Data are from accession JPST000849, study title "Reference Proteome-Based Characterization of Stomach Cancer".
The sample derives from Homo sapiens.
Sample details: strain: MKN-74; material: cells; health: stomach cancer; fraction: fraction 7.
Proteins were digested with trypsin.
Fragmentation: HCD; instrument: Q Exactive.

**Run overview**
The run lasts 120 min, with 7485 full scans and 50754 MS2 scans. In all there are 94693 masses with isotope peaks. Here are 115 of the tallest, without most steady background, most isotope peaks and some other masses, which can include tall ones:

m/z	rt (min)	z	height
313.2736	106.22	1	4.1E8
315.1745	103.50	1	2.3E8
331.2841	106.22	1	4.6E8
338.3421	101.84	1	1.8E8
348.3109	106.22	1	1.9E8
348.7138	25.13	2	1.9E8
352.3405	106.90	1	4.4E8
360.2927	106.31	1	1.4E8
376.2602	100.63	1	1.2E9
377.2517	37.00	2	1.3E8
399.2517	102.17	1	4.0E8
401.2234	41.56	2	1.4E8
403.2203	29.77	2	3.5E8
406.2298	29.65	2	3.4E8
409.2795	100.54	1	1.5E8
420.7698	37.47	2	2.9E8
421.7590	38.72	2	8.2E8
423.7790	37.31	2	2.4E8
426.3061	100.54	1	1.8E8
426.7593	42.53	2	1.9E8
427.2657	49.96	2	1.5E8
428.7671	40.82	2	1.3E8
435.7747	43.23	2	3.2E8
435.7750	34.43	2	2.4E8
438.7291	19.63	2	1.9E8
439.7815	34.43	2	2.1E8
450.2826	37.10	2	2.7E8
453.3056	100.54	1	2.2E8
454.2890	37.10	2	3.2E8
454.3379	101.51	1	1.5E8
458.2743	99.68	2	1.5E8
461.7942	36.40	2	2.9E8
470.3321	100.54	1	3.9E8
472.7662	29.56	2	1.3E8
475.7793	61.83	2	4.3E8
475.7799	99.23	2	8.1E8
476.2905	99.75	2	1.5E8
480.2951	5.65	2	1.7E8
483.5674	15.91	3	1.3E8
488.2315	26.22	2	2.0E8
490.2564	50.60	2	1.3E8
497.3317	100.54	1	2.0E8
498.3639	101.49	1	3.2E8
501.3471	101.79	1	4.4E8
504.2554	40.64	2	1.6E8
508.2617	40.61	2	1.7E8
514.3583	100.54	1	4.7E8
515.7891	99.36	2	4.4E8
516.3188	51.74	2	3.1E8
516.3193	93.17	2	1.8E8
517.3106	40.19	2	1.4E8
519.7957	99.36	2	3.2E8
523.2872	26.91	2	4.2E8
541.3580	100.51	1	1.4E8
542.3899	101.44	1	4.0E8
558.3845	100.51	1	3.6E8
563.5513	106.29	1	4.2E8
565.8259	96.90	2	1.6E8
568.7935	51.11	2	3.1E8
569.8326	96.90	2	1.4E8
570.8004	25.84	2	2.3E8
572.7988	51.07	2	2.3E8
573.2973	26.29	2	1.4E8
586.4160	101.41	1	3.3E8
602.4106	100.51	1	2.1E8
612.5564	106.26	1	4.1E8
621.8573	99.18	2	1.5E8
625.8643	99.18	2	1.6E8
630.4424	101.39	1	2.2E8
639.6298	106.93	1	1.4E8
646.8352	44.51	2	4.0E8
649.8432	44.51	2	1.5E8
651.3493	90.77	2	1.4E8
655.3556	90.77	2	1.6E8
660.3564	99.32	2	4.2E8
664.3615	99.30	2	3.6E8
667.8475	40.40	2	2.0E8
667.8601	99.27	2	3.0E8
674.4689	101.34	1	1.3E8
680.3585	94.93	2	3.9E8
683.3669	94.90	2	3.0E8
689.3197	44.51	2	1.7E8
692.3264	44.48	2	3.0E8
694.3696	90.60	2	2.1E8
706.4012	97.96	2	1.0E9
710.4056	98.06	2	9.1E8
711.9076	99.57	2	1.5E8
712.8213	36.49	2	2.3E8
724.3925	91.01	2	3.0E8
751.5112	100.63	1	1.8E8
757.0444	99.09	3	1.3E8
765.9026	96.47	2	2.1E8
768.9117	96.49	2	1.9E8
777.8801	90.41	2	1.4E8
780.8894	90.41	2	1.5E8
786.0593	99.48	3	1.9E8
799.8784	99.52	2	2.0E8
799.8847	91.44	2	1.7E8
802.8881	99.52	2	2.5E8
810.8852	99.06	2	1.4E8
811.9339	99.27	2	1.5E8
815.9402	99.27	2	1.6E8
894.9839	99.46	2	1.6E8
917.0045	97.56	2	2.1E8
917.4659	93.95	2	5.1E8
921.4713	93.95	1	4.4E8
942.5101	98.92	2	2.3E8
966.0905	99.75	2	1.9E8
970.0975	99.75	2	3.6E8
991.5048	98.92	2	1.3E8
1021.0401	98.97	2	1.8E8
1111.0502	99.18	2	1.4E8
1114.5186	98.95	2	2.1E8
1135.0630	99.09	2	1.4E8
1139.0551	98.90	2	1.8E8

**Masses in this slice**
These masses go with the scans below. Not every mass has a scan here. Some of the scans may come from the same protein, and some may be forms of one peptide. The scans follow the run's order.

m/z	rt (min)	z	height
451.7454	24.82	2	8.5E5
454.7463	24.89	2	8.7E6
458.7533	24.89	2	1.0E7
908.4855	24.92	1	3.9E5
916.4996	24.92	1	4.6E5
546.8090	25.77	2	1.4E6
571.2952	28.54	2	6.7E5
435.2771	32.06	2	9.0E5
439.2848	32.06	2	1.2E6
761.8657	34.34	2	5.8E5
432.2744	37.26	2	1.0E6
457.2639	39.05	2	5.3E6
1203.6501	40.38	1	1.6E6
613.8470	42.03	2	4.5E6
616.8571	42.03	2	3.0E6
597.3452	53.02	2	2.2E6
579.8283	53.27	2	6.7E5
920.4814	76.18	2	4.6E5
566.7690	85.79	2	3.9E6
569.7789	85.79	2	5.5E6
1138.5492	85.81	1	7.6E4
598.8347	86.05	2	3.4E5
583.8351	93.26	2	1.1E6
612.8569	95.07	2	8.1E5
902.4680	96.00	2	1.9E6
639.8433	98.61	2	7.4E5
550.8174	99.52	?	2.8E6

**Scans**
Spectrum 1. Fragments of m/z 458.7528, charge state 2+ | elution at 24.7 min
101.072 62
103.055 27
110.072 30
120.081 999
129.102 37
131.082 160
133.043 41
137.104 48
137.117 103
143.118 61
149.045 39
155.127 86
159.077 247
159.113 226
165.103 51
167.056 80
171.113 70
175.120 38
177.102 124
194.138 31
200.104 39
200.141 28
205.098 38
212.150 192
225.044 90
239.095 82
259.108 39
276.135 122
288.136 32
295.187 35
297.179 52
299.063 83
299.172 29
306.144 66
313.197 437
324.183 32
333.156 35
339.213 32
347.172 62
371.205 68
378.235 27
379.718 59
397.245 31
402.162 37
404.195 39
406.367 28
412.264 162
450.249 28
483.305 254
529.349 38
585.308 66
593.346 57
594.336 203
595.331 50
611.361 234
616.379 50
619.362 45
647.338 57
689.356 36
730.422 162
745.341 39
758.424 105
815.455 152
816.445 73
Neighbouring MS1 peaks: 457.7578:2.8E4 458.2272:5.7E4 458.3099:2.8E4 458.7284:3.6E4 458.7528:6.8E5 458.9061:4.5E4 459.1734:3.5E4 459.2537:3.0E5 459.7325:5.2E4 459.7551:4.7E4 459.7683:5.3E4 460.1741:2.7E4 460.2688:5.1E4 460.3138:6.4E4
Matches:
- TGFQAVTGK[+8.0142] (high)
Ions assigned:
101.072 imm(Q)
120.081 imm(F)
131.082 a2
137.117 y1-H2O
143.118 int(AV-CO)
155.127 y1
159.077 b2
171.113 int(AV)
177.102 int(GF-CO)
194.138 y2-H2O
200.104 int(QA)
205.098 int(GF)
212.150 y2
276.135 int(FQ)
288.136 b3-H2O
295.187 y3-H2O
297.179 y6-H2O²⁺
299.172 int(QAV)
306.144 b3
313.197 y3
333.156 int(GFQ)
347.172 int(FQA)
371.205 y7-NH3²⁺
379.718 y7²⁺
404.195 int(GFQA)
412.264 y4
483.305 y5
593.346 y6-H2O
594.336 y6-NH3
611.361 y6
745.341 b8-NH3
758.424 y7
815.455 y8

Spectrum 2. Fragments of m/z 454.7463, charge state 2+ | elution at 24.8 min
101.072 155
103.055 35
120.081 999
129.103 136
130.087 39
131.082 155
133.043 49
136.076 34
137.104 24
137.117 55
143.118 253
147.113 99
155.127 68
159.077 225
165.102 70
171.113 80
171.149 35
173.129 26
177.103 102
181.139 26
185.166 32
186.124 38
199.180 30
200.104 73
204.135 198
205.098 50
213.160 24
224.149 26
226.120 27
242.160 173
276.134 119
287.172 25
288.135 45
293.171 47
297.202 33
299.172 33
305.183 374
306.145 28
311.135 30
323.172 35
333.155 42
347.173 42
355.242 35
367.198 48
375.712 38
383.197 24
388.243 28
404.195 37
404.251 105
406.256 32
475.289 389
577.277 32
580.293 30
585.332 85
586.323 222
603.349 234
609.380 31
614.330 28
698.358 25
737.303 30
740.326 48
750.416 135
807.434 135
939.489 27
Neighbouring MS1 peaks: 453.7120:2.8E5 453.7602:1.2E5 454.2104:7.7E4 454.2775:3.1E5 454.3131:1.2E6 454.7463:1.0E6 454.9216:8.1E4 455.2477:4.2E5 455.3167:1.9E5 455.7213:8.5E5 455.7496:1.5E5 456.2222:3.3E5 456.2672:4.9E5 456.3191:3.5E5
Relative to scan 1, the neutral mass is about 8.01 Da lighter. The peaks in common include scan 1's b2 and b3. Moved by the same mass: scan 1's y1 to 147.113, y2 to 204.135, y3 to 305.183, y4 to 404.251, y5 to 475.289.
Matches:
- TGFQAVTGK (high)
Ions assigned:
101.072 imm(Q)
120.081 imm(F)
129.103 y1-H2O
130.087 y1-NH3
131.082 a2
143.118 int(AV-CO)
147.113 y1
159.077 b2
171.113 int(AV)
177.103 int(GF-CO)
186.124 y2-H2O
200.104 int(QA)
204.135 y2
205.098 int(GF)
276.134 int(FQ)
287.172 y3-H2O
288.135 b3-H2O
293.171 y6-H2O²⁺
299.172 int(QAV)
305.183 y3
306.145 b3
333.155 int(GFQ)
347.173 int(FQA)
367.198 y7-NH3²⁺
375.712 y7²⁺
404.195 int(GFQA)
404.251 y4
475.289 y5
585.332 y6-H2O
586.323 y6-NH3
603.349 y6
750.416 y7
807.434 y8

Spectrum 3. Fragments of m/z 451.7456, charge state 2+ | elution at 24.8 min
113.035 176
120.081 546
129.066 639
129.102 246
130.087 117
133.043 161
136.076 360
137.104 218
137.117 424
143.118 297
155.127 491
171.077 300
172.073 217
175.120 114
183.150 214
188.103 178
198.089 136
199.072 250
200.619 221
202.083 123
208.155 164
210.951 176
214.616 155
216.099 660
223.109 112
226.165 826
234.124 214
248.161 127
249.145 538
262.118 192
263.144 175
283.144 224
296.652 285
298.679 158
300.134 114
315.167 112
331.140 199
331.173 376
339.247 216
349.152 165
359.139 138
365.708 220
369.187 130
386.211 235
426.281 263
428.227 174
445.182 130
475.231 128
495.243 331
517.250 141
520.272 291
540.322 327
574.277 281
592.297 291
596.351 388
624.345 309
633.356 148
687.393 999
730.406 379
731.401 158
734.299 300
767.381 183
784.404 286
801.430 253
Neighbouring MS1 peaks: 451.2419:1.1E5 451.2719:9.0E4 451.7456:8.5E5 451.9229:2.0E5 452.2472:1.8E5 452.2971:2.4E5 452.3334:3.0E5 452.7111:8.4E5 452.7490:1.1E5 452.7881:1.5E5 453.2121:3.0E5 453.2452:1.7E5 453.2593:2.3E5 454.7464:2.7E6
Matches:
- TNFNSIAK[+8.0142] (high)
Ions assigned:
120.081 imm(F)
137.117 y1-H2O
155.127 y1
188.103 a2
198.089 b2-H2O
199.072 b2-NH3
208.155 y2-H2O
216.099 b2
226.165 y2
315.167 int(NSI)
331.140 int(FNS-H2O)
339.247 y3
349.152 int(FNS)
426.281 y4
540.322 y5
687.393 y6
784.404 y7-NH3
801.430 y7

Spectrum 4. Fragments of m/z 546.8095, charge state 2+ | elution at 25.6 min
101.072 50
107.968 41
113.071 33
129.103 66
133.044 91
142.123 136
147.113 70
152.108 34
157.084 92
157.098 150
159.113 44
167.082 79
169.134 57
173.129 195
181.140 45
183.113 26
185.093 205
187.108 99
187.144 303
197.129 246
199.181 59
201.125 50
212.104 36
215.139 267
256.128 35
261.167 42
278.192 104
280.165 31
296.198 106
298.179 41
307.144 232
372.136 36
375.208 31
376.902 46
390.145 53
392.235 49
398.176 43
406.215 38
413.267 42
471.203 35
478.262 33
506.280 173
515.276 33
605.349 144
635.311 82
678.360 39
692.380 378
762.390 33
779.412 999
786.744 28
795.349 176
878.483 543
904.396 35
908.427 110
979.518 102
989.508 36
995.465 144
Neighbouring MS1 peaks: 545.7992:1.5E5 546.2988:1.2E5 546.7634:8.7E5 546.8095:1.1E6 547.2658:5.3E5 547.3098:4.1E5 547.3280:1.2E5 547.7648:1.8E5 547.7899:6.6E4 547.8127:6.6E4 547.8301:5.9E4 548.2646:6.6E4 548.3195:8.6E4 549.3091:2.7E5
Matches:
- LTVSSVNNPR[+6.0201] (high)
Ions assigned:
159.113 int(VS-CO)
173.129 int(TV-CO)
181.140 y1
183.113 int(TV-H2O)
187.108 int(VS)
187.144 a2
197.129 b2-H2O
201.125 int(TV)
212.104 int(NP)
215.139 b2
261.167 y2-NH3
278.192 y2
296.198 b3-H2O
375.208 y3-NH3
392.235 y3
506.280 y4
605.349 y5
692.380 y6
762.390 y7-NH3
779.412 y7
878.483 y8

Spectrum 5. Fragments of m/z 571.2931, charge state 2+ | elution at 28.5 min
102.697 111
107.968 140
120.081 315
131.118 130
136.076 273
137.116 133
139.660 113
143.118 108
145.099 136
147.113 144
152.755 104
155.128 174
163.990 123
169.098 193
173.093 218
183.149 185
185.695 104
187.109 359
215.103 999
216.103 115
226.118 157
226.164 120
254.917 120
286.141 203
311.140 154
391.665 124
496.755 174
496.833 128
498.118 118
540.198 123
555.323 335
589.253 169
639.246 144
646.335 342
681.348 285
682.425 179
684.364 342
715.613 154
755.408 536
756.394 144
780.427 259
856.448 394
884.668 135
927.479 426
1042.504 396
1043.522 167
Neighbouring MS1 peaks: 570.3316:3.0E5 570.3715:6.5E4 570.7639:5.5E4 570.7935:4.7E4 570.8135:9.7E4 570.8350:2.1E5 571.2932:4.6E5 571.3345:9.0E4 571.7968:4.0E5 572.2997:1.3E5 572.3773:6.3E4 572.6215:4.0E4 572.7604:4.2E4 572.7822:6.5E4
Matches:
- VDATAETDLAK[+8.0142] (fairly high)
Ions assigned:
137.116 y1-H2O
155.128 y1
173.093 int(AT)
187.109 a2
215.103 b2
226.164 y2
286.141 b3
555.323 y5
684.364 y6
755.408 y7
856.448 y8
927.479 y9
1042.504 y10

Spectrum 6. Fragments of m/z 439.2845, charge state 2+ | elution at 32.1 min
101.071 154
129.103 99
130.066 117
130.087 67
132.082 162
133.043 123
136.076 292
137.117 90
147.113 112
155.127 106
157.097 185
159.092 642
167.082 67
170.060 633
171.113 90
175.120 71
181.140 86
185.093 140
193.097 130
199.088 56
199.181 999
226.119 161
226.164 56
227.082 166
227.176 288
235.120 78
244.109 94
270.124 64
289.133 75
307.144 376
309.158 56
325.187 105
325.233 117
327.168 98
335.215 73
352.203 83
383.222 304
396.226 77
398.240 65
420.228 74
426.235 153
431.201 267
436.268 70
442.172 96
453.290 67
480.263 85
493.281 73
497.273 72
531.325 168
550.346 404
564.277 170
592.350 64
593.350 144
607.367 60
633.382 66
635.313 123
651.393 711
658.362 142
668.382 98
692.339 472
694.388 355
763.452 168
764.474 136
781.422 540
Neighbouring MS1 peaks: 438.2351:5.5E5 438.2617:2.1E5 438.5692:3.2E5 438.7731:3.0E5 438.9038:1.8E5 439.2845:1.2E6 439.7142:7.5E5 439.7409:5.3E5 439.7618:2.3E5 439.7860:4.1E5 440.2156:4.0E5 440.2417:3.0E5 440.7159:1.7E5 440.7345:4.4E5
Matches:
- LITPQVAK[+8.0142] (high)
Ions assigned:
101.071 imm(Q)
137.117 y1-H2O
155.127 y1
199.181 a2
226.164 y2
227.176 b2
309.158 int(TPQ-H2O)
325.187 int(PQV)
325.233 y3
327.168 int(TPQ)
396.226 int(PQVA)
426.235 int(TPQV)
436.268 y4-NH3
453.290 y4
550.346 y5
633.382 y6-H2O
651.393 y6
764.474 y7

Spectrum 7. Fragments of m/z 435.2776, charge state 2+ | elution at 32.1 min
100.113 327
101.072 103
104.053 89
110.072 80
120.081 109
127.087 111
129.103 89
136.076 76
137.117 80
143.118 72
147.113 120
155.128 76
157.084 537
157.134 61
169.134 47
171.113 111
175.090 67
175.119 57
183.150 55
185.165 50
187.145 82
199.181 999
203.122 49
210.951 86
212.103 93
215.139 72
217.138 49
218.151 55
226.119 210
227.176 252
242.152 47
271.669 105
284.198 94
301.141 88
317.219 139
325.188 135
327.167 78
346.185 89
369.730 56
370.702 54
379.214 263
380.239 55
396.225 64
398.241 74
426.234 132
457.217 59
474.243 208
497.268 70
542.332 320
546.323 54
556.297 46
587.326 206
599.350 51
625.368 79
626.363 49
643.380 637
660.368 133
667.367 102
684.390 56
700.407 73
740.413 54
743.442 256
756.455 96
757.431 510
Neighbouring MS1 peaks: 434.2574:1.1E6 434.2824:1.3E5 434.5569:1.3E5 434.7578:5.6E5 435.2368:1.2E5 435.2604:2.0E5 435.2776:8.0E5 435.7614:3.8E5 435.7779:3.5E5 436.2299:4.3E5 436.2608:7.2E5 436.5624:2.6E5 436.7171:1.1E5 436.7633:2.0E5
Against scan 6, this peptide measures about 8.01 Da lighter. The peaks in common include scan 6's b2. Moved by the same mass: scan 6's y1 to 147.113, y2 to 218.151, y3 to 317.219, y5 to 542.332, y6 to 643.380.
Matches:
- LITPQVAK (high)
Ions assigned:
101.072 imm(Q)
129.103 y1-H2O
147.113 y1
199.181 a2
218.151 y2
227.176 b2
271.669 y5²⁺
317.219 y3
325.188 int(PQV)
327.167 int(TPQ)
369.730 y7-H2O²⁺
396.225 int(PQVA)
426.234 int(TPQV)
542.332 y5
625.368 y6-H2O
643.380 y6
Probable co-eluting peptide: IGLIQGNR (2+, m/z 435.76): b2 171.113, y1 175.119, b3 284.198, y3 346.185, y4 474.243, y5 587.326, y7 757.431

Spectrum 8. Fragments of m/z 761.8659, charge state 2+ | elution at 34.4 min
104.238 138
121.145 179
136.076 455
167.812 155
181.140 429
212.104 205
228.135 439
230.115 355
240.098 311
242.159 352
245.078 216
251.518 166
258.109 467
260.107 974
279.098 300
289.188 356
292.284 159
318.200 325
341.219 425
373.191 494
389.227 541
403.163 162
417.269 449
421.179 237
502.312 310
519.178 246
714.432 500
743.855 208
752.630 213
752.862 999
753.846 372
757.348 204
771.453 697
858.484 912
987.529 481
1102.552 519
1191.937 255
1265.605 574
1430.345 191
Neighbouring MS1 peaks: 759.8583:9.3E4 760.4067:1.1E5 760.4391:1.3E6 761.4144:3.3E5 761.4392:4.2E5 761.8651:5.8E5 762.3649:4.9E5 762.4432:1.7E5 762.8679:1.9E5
Matches:
- QEYDESGPSIVHR[+6.0201] (high)
Ions assigned:
136.076 imm(Y)
181.140 y1
230.115 a2
240.098 b2-H2O
245.078 int(DE)
258.109 b2
279.098 int(YD)
318.200 y2
403.163 b3-H2O
417.269 y3
421.179 b3
519.178 b4-NH3
714.432 y6
752.862 precursor-H2O²⁺
771.453 y7
858.484 y8
987.529 y9
1102.552 y10
1265.605 y11

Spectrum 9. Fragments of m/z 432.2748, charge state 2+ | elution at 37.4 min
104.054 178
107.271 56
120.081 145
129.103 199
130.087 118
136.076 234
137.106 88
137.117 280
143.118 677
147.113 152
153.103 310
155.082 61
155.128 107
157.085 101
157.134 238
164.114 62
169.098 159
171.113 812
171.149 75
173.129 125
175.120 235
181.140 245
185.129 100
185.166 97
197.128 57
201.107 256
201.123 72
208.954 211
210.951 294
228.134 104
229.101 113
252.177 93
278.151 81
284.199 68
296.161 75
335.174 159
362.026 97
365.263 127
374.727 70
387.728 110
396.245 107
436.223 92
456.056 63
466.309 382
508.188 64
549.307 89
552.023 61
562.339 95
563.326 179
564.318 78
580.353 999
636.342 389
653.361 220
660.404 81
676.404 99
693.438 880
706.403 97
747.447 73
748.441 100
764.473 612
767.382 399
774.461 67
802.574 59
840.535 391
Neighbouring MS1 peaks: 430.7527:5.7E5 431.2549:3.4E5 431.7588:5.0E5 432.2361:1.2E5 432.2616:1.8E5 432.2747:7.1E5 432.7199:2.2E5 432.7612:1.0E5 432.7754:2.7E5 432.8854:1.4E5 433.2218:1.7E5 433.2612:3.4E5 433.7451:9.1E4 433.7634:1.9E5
Matches:
- VALNTLAR[+6.0201] (high)
Ions assigned:
143.118 a2
153.103 b2-H2O
157.134 int(AL-CO)
164.114 y1-NH3
171.113 b2
181.140 y1
185.129 int(AL)
228.134 int(LN)
252.177 y2
284.199 b3
365.263 y3
466.309 y4
562.339 y5-H2O
563.326 y5-NH3
580.353 y5
676.404 y6-NH3
693.438 y6
747.447 y7-NH3
764.473 y7

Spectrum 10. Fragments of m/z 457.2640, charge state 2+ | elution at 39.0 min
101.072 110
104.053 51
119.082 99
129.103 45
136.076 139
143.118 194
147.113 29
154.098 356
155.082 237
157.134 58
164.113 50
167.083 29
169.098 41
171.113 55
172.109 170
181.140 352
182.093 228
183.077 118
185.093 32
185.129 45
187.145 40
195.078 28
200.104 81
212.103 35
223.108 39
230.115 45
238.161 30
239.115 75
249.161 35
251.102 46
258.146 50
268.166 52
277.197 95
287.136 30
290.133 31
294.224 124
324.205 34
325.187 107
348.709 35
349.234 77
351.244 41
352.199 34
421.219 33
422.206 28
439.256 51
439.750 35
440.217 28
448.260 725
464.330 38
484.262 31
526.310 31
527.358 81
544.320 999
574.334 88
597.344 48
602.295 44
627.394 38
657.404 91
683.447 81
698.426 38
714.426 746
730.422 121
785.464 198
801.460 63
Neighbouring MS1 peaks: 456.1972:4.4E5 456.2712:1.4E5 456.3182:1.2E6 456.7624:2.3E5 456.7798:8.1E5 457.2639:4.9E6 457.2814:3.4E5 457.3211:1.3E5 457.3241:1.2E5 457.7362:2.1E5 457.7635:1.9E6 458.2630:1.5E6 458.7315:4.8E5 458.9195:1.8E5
Matches:
- QAGLSYIR[+6.0201] (high)
Ions assigned:
101.072 a1
136.076 imm(Y)
143.118 int(GL-CO)
164.113 y1-NH3
171.113 int(GL)
172.109 a2
181.140 y1
182.093 b2-H2O
183.077 b2-NH3
200.104 b2
223.108 int(SY-CO)
239.115 b3-H2O
251.102 int(SY)
258.146 int(GLS)
277.197 y2-NH3
294.224 y2
348.709 y6-H2O²⁺
352.199 b4-H2O
440.217 b5-NH3
448.260 precursor-H2O²⁺
526.310 y4-H2O
544.320 y4
602.295 b6-H2O
657.404 y5
714.426 y6
785.464 y7

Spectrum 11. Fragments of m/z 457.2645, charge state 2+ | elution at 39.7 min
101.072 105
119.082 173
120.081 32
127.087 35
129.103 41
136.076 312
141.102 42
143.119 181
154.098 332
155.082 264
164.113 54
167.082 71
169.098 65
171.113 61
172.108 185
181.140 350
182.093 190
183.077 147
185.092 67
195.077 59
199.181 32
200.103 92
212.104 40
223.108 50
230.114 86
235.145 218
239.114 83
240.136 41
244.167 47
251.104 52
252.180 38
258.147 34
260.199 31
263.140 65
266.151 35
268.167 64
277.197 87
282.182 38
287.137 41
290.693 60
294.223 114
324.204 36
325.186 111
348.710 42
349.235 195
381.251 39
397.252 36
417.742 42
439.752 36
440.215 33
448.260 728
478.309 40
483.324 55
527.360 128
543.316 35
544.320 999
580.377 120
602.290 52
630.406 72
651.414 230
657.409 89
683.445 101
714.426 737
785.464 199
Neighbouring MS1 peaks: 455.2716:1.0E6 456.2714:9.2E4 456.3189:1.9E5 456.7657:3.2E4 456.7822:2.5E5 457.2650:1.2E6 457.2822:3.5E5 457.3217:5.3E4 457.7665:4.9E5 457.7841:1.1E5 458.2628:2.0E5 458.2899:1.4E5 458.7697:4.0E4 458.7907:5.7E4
The same precursor as scan 10. Shared peaks include scan 10's b2, y1, y2, y4, y5, y6 and y7.
Matches:
- QAGLSYIR[+6.0201] (high)
Ions assigned:
101.072 a1
136.076 imm(Y)
143.119 int(GL-CO)
164.113 y1-NH3
171.113 int(GL)
172.108 a2
181.140 y1
182.093 b2-H2O
183.077 b2-NH3
200.103 b2
223.108 int(SY-CO)
239.114 b3-H2O
240.136 int(GLS-H2O)
251.104 int(SY)
258.147 int(GLS)
277.197 y2-NH3
294.223 y2
348.710 y6-H2O²⁺
440.215 b5-NH3
448.260 precursor-H2O²⁺
544.320 y4
602.290 b6-H2O
657.409 y5
714.426 y6
785.464 y7

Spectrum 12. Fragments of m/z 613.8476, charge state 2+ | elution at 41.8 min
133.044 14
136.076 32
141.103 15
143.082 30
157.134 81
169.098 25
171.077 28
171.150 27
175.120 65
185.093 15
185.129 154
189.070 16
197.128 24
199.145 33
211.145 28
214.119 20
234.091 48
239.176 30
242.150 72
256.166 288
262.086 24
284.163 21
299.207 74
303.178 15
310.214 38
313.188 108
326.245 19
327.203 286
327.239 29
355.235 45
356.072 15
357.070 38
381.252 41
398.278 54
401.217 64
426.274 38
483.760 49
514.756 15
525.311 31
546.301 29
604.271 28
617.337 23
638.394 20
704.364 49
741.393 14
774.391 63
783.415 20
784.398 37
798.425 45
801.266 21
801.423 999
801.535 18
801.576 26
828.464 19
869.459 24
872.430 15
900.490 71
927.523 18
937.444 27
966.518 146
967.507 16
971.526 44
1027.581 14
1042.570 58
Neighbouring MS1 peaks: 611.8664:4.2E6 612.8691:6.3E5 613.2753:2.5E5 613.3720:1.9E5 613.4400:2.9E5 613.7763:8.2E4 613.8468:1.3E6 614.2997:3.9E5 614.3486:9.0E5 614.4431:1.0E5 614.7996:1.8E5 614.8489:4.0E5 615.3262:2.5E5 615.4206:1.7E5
Matches:
- ALAAVPSAGSVQR (high)
Ions assigned:
143.082 int(AA)
157.134 a2
175.120 y1
185.093 int(PS)
185.129 b2
197.128 int(VP)
242.150 int(AAV)
256.166 b3
284.163 int(VPS)
299.207 a4
303.178 y2
327.203 b4
355.235 int(LAAV)
398.278 a5
401.217 y8²⁺
426.274 b5
546.301 y5
617.337 y6
704.364 y7
783.415 y8-H2O
784.398 y8-NH3
801.423 y8
900.490 y9
971.526 y10
1042.570 y11

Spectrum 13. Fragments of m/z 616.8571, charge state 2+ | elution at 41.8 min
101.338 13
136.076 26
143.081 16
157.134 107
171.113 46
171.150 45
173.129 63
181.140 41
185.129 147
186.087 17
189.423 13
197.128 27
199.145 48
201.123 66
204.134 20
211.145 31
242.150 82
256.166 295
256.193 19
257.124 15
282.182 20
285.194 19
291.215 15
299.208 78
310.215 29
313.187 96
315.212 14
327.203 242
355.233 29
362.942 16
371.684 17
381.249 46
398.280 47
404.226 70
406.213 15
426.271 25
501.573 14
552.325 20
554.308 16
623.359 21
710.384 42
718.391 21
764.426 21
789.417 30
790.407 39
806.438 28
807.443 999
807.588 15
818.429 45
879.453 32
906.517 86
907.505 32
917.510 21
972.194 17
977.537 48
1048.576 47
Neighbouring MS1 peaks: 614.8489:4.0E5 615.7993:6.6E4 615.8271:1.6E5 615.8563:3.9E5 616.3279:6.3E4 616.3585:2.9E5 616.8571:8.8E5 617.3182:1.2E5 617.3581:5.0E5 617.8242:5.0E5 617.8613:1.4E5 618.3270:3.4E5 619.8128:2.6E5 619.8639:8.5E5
Relative to scan 12, this peptide measures about 6.02 Da heavier. Recurring here: that scan's b2, b3, b4 and b5. Shifted by that mass: that scan's y1 to 181.140, y5 to 552.325, y6 to 623.359, y7 to 710.384, y8 to 807.443.
Matches:
- ALAAVPSAGSVQR[+6.0201] (high)
Ions assigned:
143.081 int(AA)
157.134 a2
171.113 int(AV)
181.140 y1
185.129 b2
197.128 int(VP)
242.150 int(AAV)
256.166 b3
299.208 a4
327.203 b4
355.233 int(LAAV)
398.280 a5
404.226 y8²⁺
426.271 b5
552.325 y5
623.359 y6
710.384 y7
790.407 y8-NH3
807.443 y8
906.517 y9
977.537 y10
1048.576 y11

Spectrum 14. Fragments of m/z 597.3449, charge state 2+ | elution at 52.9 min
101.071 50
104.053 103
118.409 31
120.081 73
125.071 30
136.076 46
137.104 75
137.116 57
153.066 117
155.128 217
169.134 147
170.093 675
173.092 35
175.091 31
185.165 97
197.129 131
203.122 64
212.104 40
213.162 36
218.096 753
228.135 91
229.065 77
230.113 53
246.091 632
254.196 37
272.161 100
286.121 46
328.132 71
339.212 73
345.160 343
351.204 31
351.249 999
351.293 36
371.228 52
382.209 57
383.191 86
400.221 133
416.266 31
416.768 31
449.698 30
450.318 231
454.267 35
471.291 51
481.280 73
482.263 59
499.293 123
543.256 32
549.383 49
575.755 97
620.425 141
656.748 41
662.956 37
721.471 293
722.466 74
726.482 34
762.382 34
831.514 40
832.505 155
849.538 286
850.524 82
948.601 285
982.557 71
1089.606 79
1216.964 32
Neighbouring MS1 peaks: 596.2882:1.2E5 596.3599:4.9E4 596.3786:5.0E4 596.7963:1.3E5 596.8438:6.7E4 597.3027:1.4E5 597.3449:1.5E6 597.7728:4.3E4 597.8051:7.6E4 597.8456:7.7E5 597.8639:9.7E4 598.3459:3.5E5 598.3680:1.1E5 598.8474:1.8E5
Matches:
- NMVQTAVVPVK[+8.0142] (high)
Ions assigned:
101.071 imm(Q)
104.053 imm(M)
137.116 y1-H2O
155.128 y1
169.134 int(VP-CO)
173.092 int(TA)
197.129 int(VP)
212.104 int(QT-H2O)
218.096 a2
228.135 int(VQ)
229.065 b2-NH3
230.113 int(QT)
246.091 b2
254.196 y2
272.161 int(TAV)
328.132 b3-NH3
345.160 b3
351.249 y3
371.228 int(TAVV)
400.221 int(VQTA)
416.266 y8-H2O²⁺
416.768 y8-H2O²⁺ M+1
450.318 y4
549.383 y5
620.425 y6
721.471 y7
831.514 y8-H2O
832.505 y8-NH3
849.538 y8
948.601 y9

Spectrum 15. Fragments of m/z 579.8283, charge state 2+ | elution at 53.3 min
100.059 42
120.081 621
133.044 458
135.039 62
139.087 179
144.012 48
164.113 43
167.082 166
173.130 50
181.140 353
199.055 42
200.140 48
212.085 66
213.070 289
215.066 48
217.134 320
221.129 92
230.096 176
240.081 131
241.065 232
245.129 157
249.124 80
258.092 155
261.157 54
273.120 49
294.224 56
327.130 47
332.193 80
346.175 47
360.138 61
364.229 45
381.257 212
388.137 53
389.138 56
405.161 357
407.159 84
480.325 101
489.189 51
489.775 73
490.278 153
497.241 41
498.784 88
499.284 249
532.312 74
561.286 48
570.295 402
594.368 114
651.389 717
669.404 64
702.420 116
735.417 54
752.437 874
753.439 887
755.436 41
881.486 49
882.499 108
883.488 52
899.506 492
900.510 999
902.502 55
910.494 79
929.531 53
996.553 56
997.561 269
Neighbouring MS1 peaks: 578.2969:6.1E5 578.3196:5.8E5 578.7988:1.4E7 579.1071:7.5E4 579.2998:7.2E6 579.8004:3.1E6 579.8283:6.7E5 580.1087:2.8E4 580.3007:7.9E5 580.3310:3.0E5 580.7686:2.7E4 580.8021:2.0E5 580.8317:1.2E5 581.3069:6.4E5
Matches:
- QTGGLGISIAGGK (fairly high)
Ions assigned:
261.157 y3
327.130 b4-NH3
332.193 y4
497.241 b6-NH3
532.312 y6
702.420 y8
881.486 b10-NH3
929.531 y11

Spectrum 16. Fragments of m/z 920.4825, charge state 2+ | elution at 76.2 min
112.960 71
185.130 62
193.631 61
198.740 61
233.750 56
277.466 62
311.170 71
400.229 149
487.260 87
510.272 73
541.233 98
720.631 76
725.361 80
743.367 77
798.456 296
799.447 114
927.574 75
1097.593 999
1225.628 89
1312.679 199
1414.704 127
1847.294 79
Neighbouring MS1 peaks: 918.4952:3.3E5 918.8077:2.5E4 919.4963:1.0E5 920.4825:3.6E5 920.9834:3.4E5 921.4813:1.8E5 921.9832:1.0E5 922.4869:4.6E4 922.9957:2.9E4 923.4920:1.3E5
Matches:
- LAGGQTSQPTTPLTSPQR (fairly high)
Ions assigned:
185.130 b2
400.229 y3
487.260 y4
510.272 b6-H2O
725.361 b8-H2O
743.367 b8
798.456 y7
1097.593 y10
1312.679 y12

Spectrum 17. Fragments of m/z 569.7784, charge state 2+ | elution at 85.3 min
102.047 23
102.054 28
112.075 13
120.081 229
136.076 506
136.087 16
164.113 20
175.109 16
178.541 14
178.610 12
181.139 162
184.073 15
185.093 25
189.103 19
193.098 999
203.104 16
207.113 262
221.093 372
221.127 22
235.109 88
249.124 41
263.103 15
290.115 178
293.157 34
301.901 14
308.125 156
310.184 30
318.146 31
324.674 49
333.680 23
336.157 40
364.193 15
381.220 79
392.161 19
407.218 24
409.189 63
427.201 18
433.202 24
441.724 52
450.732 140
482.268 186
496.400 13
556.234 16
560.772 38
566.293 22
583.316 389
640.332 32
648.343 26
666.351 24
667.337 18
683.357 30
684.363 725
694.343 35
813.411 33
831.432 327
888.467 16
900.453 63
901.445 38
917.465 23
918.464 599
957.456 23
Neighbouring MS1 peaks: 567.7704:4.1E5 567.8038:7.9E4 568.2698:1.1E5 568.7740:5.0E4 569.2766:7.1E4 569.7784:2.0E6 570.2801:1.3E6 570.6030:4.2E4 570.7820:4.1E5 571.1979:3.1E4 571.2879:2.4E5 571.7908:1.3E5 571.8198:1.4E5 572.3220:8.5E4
Matches:
- GYSFTTTAER[+6.0201] (high)
Ions assigned:
120.081 imm(F)
136.076 imm(Y)
164.113 y1-NH3
175.109 int(TT-CO)
181.139 y1
185.093 int(TT-H2O)
193.098 a2
203.104 int(TT)
207.113 int(SF-CO)
221.093 b2
221.127 int(FT-CO)
235.109 int(SF)
249.124 int(FT)
290.115 b3-H2O
293.157 y2-NH3
308.125 b3
310.184 y2
318.146 int(SFT-H2O)
333.680 y6-H2O²⁺
336.157 int(SFT)
364.193 y3-NH3
381.220 y3
407.218 y7-H2O²⁺
450.732 y8-H2O²⁺
482.268 y4
560.772 precursor-H2O²⁺
566.293 y5-NH3
583.316 y5
666.351 y6-H2O
667.337 y6-NH3
684.363 y6
831.432 y7
900.453 y8-H2O
901.445 y8-NH3
918.464 y8

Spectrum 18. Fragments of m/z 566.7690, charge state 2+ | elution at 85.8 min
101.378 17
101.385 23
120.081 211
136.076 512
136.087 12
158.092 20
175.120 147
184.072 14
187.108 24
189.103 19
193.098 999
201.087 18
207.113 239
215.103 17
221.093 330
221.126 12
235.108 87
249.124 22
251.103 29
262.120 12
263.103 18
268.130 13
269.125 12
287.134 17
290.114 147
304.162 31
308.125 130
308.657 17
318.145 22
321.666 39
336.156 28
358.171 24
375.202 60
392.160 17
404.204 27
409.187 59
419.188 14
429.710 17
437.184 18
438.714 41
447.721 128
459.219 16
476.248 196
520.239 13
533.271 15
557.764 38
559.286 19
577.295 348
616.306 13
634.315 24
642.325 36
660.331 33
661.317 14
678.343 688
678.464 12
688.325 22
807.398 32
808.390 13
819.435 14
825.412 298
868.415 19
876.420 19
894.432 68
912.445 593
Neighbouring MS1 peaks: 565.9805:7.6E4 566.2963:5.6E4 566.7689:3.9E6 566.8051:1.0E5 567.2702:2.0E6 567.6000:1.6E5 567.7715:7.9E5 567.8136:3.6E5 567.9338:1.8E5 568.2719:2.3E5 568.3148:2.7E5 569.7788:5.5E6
Against scan 17, the neutral mass is about 6.02 Da lighter. Shared peaks include that scan's b2 and b3. Shifted by that mass: that scan's y1 to 175.120, y2 to 304.162, y3 to 375.202, y4 to 476.248, y5 to 577.295.
Matches:
- GYSFTTTAER (high)
Ions assigned:
120.081 imm(F)
136.076 imm(Y)
158.092 y1-NH3
175.120 y1
193.098 a2
201.087 int(AE)
207.113 int(SF-CO)
221.093 b2
235.108 int(SF)
249.124 int(FT)
251.103 int(YS)
287.134 y2-NH3
290.114 b3-H2O
304.162 y2
308.125 b3
318.145 int(SFT-H2O)
336.156 int(SFT)
358.171 y3-NH3
375.202 y3
404.204 y7-H2O²⁺
437.184 b4-H2O
447.721 y8-H2O²⁺
459.219 y4-NH3
476.248 y4
557.764 precursor-H2O²⁺
559.286 y5-H2O
577.295 y5
660.331 y6-H2O
661.317 y6-NH3
678.343 y6
807.398 y7-H2O
808.390 y7-NH3
825.412 y7
894.432 y8-H2O
912.445 y8

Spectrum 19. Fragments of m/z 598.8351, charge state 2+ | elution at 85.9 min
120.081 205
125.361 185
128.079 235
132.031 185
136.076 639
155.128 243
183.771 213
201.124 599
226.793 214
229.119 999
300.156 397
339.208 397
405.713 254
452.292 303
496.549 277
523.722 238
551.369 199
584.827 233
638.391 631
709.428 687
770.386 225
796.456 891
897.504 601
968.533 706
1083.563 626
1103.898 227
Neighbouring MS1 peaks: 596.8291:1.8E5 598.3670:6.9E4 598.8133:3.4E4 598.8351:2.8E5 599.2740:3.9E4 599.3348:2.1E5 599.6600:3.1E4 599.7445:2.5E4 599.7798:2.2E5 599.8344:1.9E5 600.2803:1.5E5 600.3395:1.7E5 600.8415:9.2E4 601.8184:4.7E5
Matches:
- IDATSASVLASR[+6.0201] (high)
Ions assigned:
201.124 a2
229.119 b2
300.156 b3
339.208 y3
452.292 y4
551.369 y5
638.391 y6
709.428 y7
796.456 y8
897.504 y9
968.533 y10
1083.563 y11

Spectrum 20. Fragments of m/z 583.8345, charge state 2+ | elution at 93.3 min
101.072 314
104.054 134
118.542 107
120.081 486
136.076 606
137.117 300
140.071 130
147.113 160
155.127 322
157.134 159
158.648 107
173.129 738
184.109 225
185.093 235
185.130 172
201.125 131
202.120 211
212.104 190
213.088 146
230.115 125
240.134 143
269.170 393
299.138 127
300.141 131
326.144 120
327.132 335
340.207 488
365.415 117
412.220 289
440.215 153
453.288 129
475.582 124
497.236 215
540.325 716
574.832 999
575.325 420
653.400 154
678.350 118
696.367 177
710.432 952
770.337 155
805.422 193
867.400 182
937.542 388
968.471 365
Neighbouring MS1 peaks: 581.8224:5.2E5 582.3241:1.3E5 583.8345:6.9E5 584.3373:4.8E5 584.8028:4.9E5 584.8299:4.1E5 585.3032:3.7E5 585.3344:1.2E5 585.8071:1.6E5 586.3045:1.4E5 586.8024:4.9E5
Relative to scan 15, the neutral mass is about 8.01 Da heavier. Shifted by that mass: scan 15's y3 to 269.170, y4 to 340.207, y6 to 540.325, y8 to 710.432, y11 to 937.542.
Matches:
- QTGGLGISIAGGK[+8.0142] (high)
Ions assigned:
101.072 a1
137.117 y1-H2O
155.127 y1
157.134 int(IA-CO)
173.129 int(IS-CO)
185.130 int(IA)
201.125 int(IS)
202.120 a2
212.104 b2-H2O
213.088 b2-NH3
230.115 b2
269.170 y3
326.144 b4-H2O
327.132 b4-NH3
340.207 y4
440.215 b5-NH3
453.288 y5
497.236 b6-NH3
540.325 y6
574.832 precursor-H2O²⁺
575.325 precursor-NH3²⁺
653.400 y7
696.367 b8-H2O
710.432 y8
937.542 y11

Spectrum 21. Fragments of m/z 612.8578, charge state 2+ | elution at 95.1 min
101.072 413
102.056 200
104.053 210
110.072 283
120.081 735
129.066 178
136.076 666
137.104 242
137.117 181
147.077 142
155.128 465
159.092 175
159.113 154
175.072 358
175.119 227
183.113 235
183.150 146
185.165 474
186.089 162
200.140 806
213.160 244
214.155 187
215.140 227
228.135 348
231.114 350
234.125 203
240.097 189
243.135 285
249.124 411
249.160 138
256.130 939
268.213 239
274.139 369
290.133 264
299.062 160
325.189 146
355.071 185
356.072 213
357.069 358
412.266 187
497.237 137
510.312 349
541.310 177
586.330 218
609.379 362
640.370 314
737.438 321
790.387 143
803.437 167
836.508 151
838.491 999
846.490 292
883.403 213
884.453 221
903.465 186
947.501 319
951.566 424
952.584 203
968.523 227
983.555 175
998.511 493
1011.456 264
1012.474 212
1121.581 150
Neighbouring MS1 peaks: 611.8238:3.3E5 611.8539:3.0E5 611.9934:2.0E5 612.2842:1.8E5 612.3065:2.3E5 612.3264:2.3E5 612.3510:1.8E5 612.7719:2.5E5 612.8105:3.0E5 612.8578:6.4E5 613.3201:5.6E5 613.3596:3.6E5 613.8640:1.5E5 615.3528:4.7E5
Matches:
- SSVLTQVNQLK[+8.0142] (high)
Ions assigned:
101.072 imm(Q)
137.117 y1-H2O
147.077 a2
155.128 y1
175.072 b2
256.130 b3-H2O
268.213 y2
274.139 b3
510.312 y4
609.379 y5
737.438 y6
838.491 y7
951.566 y8

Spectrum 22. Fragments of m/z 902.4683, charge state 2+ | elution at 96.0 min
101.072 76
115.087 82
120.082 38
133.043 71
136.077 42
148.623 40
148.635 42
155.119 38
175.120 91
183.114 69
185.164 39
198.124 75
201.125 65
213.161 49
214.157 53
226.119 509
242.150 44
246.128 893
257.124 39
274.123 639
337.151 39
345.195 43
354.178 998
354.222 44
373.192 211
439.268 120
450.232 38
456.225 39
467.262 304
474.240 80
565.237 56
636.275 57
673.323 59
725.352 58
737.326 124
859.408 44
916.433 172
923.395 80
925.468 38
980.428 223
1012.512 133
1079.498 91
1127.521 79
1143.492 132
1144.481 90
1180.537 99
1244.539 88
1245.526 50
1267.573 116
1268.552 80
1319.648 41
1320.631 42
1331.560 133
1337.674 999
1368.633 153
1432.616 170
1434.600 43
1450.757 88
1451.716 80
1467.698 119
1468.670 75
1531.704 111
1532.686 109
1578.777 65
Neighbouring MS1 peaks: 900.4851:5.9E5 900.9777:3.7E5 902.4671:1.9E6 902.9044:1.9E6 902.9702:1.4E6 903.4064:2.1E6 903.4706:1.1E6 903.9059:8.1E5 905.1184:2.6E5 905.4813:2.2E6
Matches:
- PQQIPIDSTVSFGASTR (high)
Ions assigned:
101.072 imm(Q)
120.082 imm(F)
175.120 y1
183.114 int(TV-H2O)
198.124 a2
201.125 int(TV)
214.157 int(QI-CO)
226.119 b2
242.150 int(QI)
257.124 int(QQ)
337.151 b3-NH3
354.178 b3
439.268 a4
450.232 b4-NH3
467.262 b4
725.352 y7
925.468 y9
1012.512 y10
1319.648 y13-H2O
1320.631 y13-NH3
1337.674 y13
1450.757 y14

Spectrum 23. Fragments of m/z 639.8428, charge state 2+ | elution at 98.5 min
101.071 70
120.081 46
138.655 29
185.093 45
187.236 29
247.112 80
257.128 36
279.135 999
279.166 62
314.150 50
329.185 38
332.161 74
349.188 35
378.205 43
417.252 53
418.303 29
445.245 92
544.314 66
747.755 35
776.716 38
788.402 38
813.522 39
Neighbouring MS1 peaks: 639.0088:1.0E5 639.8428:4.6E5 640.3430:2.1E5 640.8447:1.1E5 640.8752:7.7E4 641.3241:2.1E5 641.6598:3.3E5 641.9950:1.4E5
Matches:
- SLQQPSFLVPY (low)
Ions assigned:
101.071 imm(Q)
120.081 imm(F)
185.093 int(PS)
279.135 y2
314.150 int(PSF-H2O)
329.185 b3
332.161 int(PSF)
378.205 y3
445.245 int(PSFL)
544.314 int(PSFLV)
788.402 b7

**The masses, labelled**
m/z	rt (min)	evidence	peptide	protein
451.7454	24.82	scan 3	TNFNSIAK[+8.0142]	ABHD11
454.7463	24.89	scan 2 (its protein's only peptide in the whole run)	TGFQAVTGK	EIF2S2 (rests on one peptide)
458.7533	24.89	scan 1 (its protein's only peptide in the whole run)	TGFQAVTGK[+8.0142]	EIF2S2 (rests on one peptide)
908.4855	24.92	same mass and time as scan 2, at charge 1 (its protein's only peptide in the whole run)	TGFQAVTGK	EIF2S2 (rests on one peptide)
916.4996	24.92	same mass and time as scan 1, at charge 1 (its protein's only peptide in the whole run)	TGFQAVTGK[+8.0142]	EIF2S2 (rests on one peptide)
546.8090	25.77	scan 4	LTVSSVNNPR[+6.0201]	PATL1
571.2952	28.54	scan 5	VDATAETDLAK[+8.0142]	PDIA4
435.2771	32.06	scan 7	LITPQVAK	PATL1
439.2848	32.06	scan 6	LITPQVAK[+8.0142]	PATL1
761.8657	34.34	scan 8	QEYDESGPSIVHR[+6.0201]	ACTG1 (or a close relative)
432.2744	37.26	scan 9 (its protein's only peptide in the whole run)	VALNTLAR[+6.0201]	QPRT (rests on one peptide)
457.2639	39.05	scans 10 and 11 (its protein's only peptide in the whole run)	QAGLSYIR[+6.0201]	ATP5F1EP2 (or a close relative) (rests on one peptide)
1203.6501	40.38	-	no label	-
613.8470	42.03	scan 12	ALAAVPSAGSVQR	SCRIB
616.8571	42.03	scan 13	ALAAVPSAGSVQR[+6.0201]	SCRIB
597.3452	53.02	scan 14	NMVQTAVVPVK[+8.0142]	PPP1R8
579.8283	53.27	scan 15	QTGGLGISIAGGK	SCRIB
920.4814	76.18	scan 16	LAGGQTSQPTTPLTSPQR	UBE4B
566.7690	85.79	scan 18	GYSFTTTAER	ACTG1 (or a close relative)
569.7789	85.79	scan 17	GYSFTTTAER[+6.0201]	ACTG1 (or a close relative)
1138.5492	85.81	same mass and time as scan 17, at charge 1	GYSFTTTAER[+6.0201]	ACTG1 (or a close relative)
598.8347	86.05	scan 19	IDATSASVLASR[+6.0201]	PDIA4
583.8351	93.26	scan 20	QTGGLGISIAGGK[+8.0142]	SCRIB
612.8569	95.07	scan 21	SSVLTQVNQLK[+8.0142]	SYNE2
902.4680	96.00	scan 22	PQQIPIDSTVSFGASTR	PPP1R8
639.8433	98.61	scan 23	SLQQPSFLVPY (uncertain)	UBE4B, if the peptide is right
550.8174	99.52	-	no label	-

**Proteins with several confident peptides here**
- Scans 4, 6 and 7: 2 peptides of Protein PAT1 homolog 1 (PATL1, Q86TB9). These scans cover residues 461-468 and 485-494 of its 770 residues.
- Scans 5 and 19: 2 peptides of Protein disulfide-isomerase A4 (PDIA4, P13667). These scans cover residues 120-131 and 235-245 of its 645 residues.
- Scans 8, 17 and 18: 2 peptides of Actin, cytoplasmic 2 (ACTG1, P63261). These scans cover residues 197-206 and 360-372 of its 375 residues. Each could also come from a close relative.
- Scans 12, 13, 15 and 20: 2 peptides of Protein scribble homolog (SCRIB, Q14160). These scans cover residues 734-746 and 1270-1282 of its 1655 residues.
- Scans 14 and 22: 2 peptides of Nuclear inhibitor of protein phosphatase 1 (PPP1R8, Q12972). These scans cover residues 106-122 and 224-234 of its 351 residues.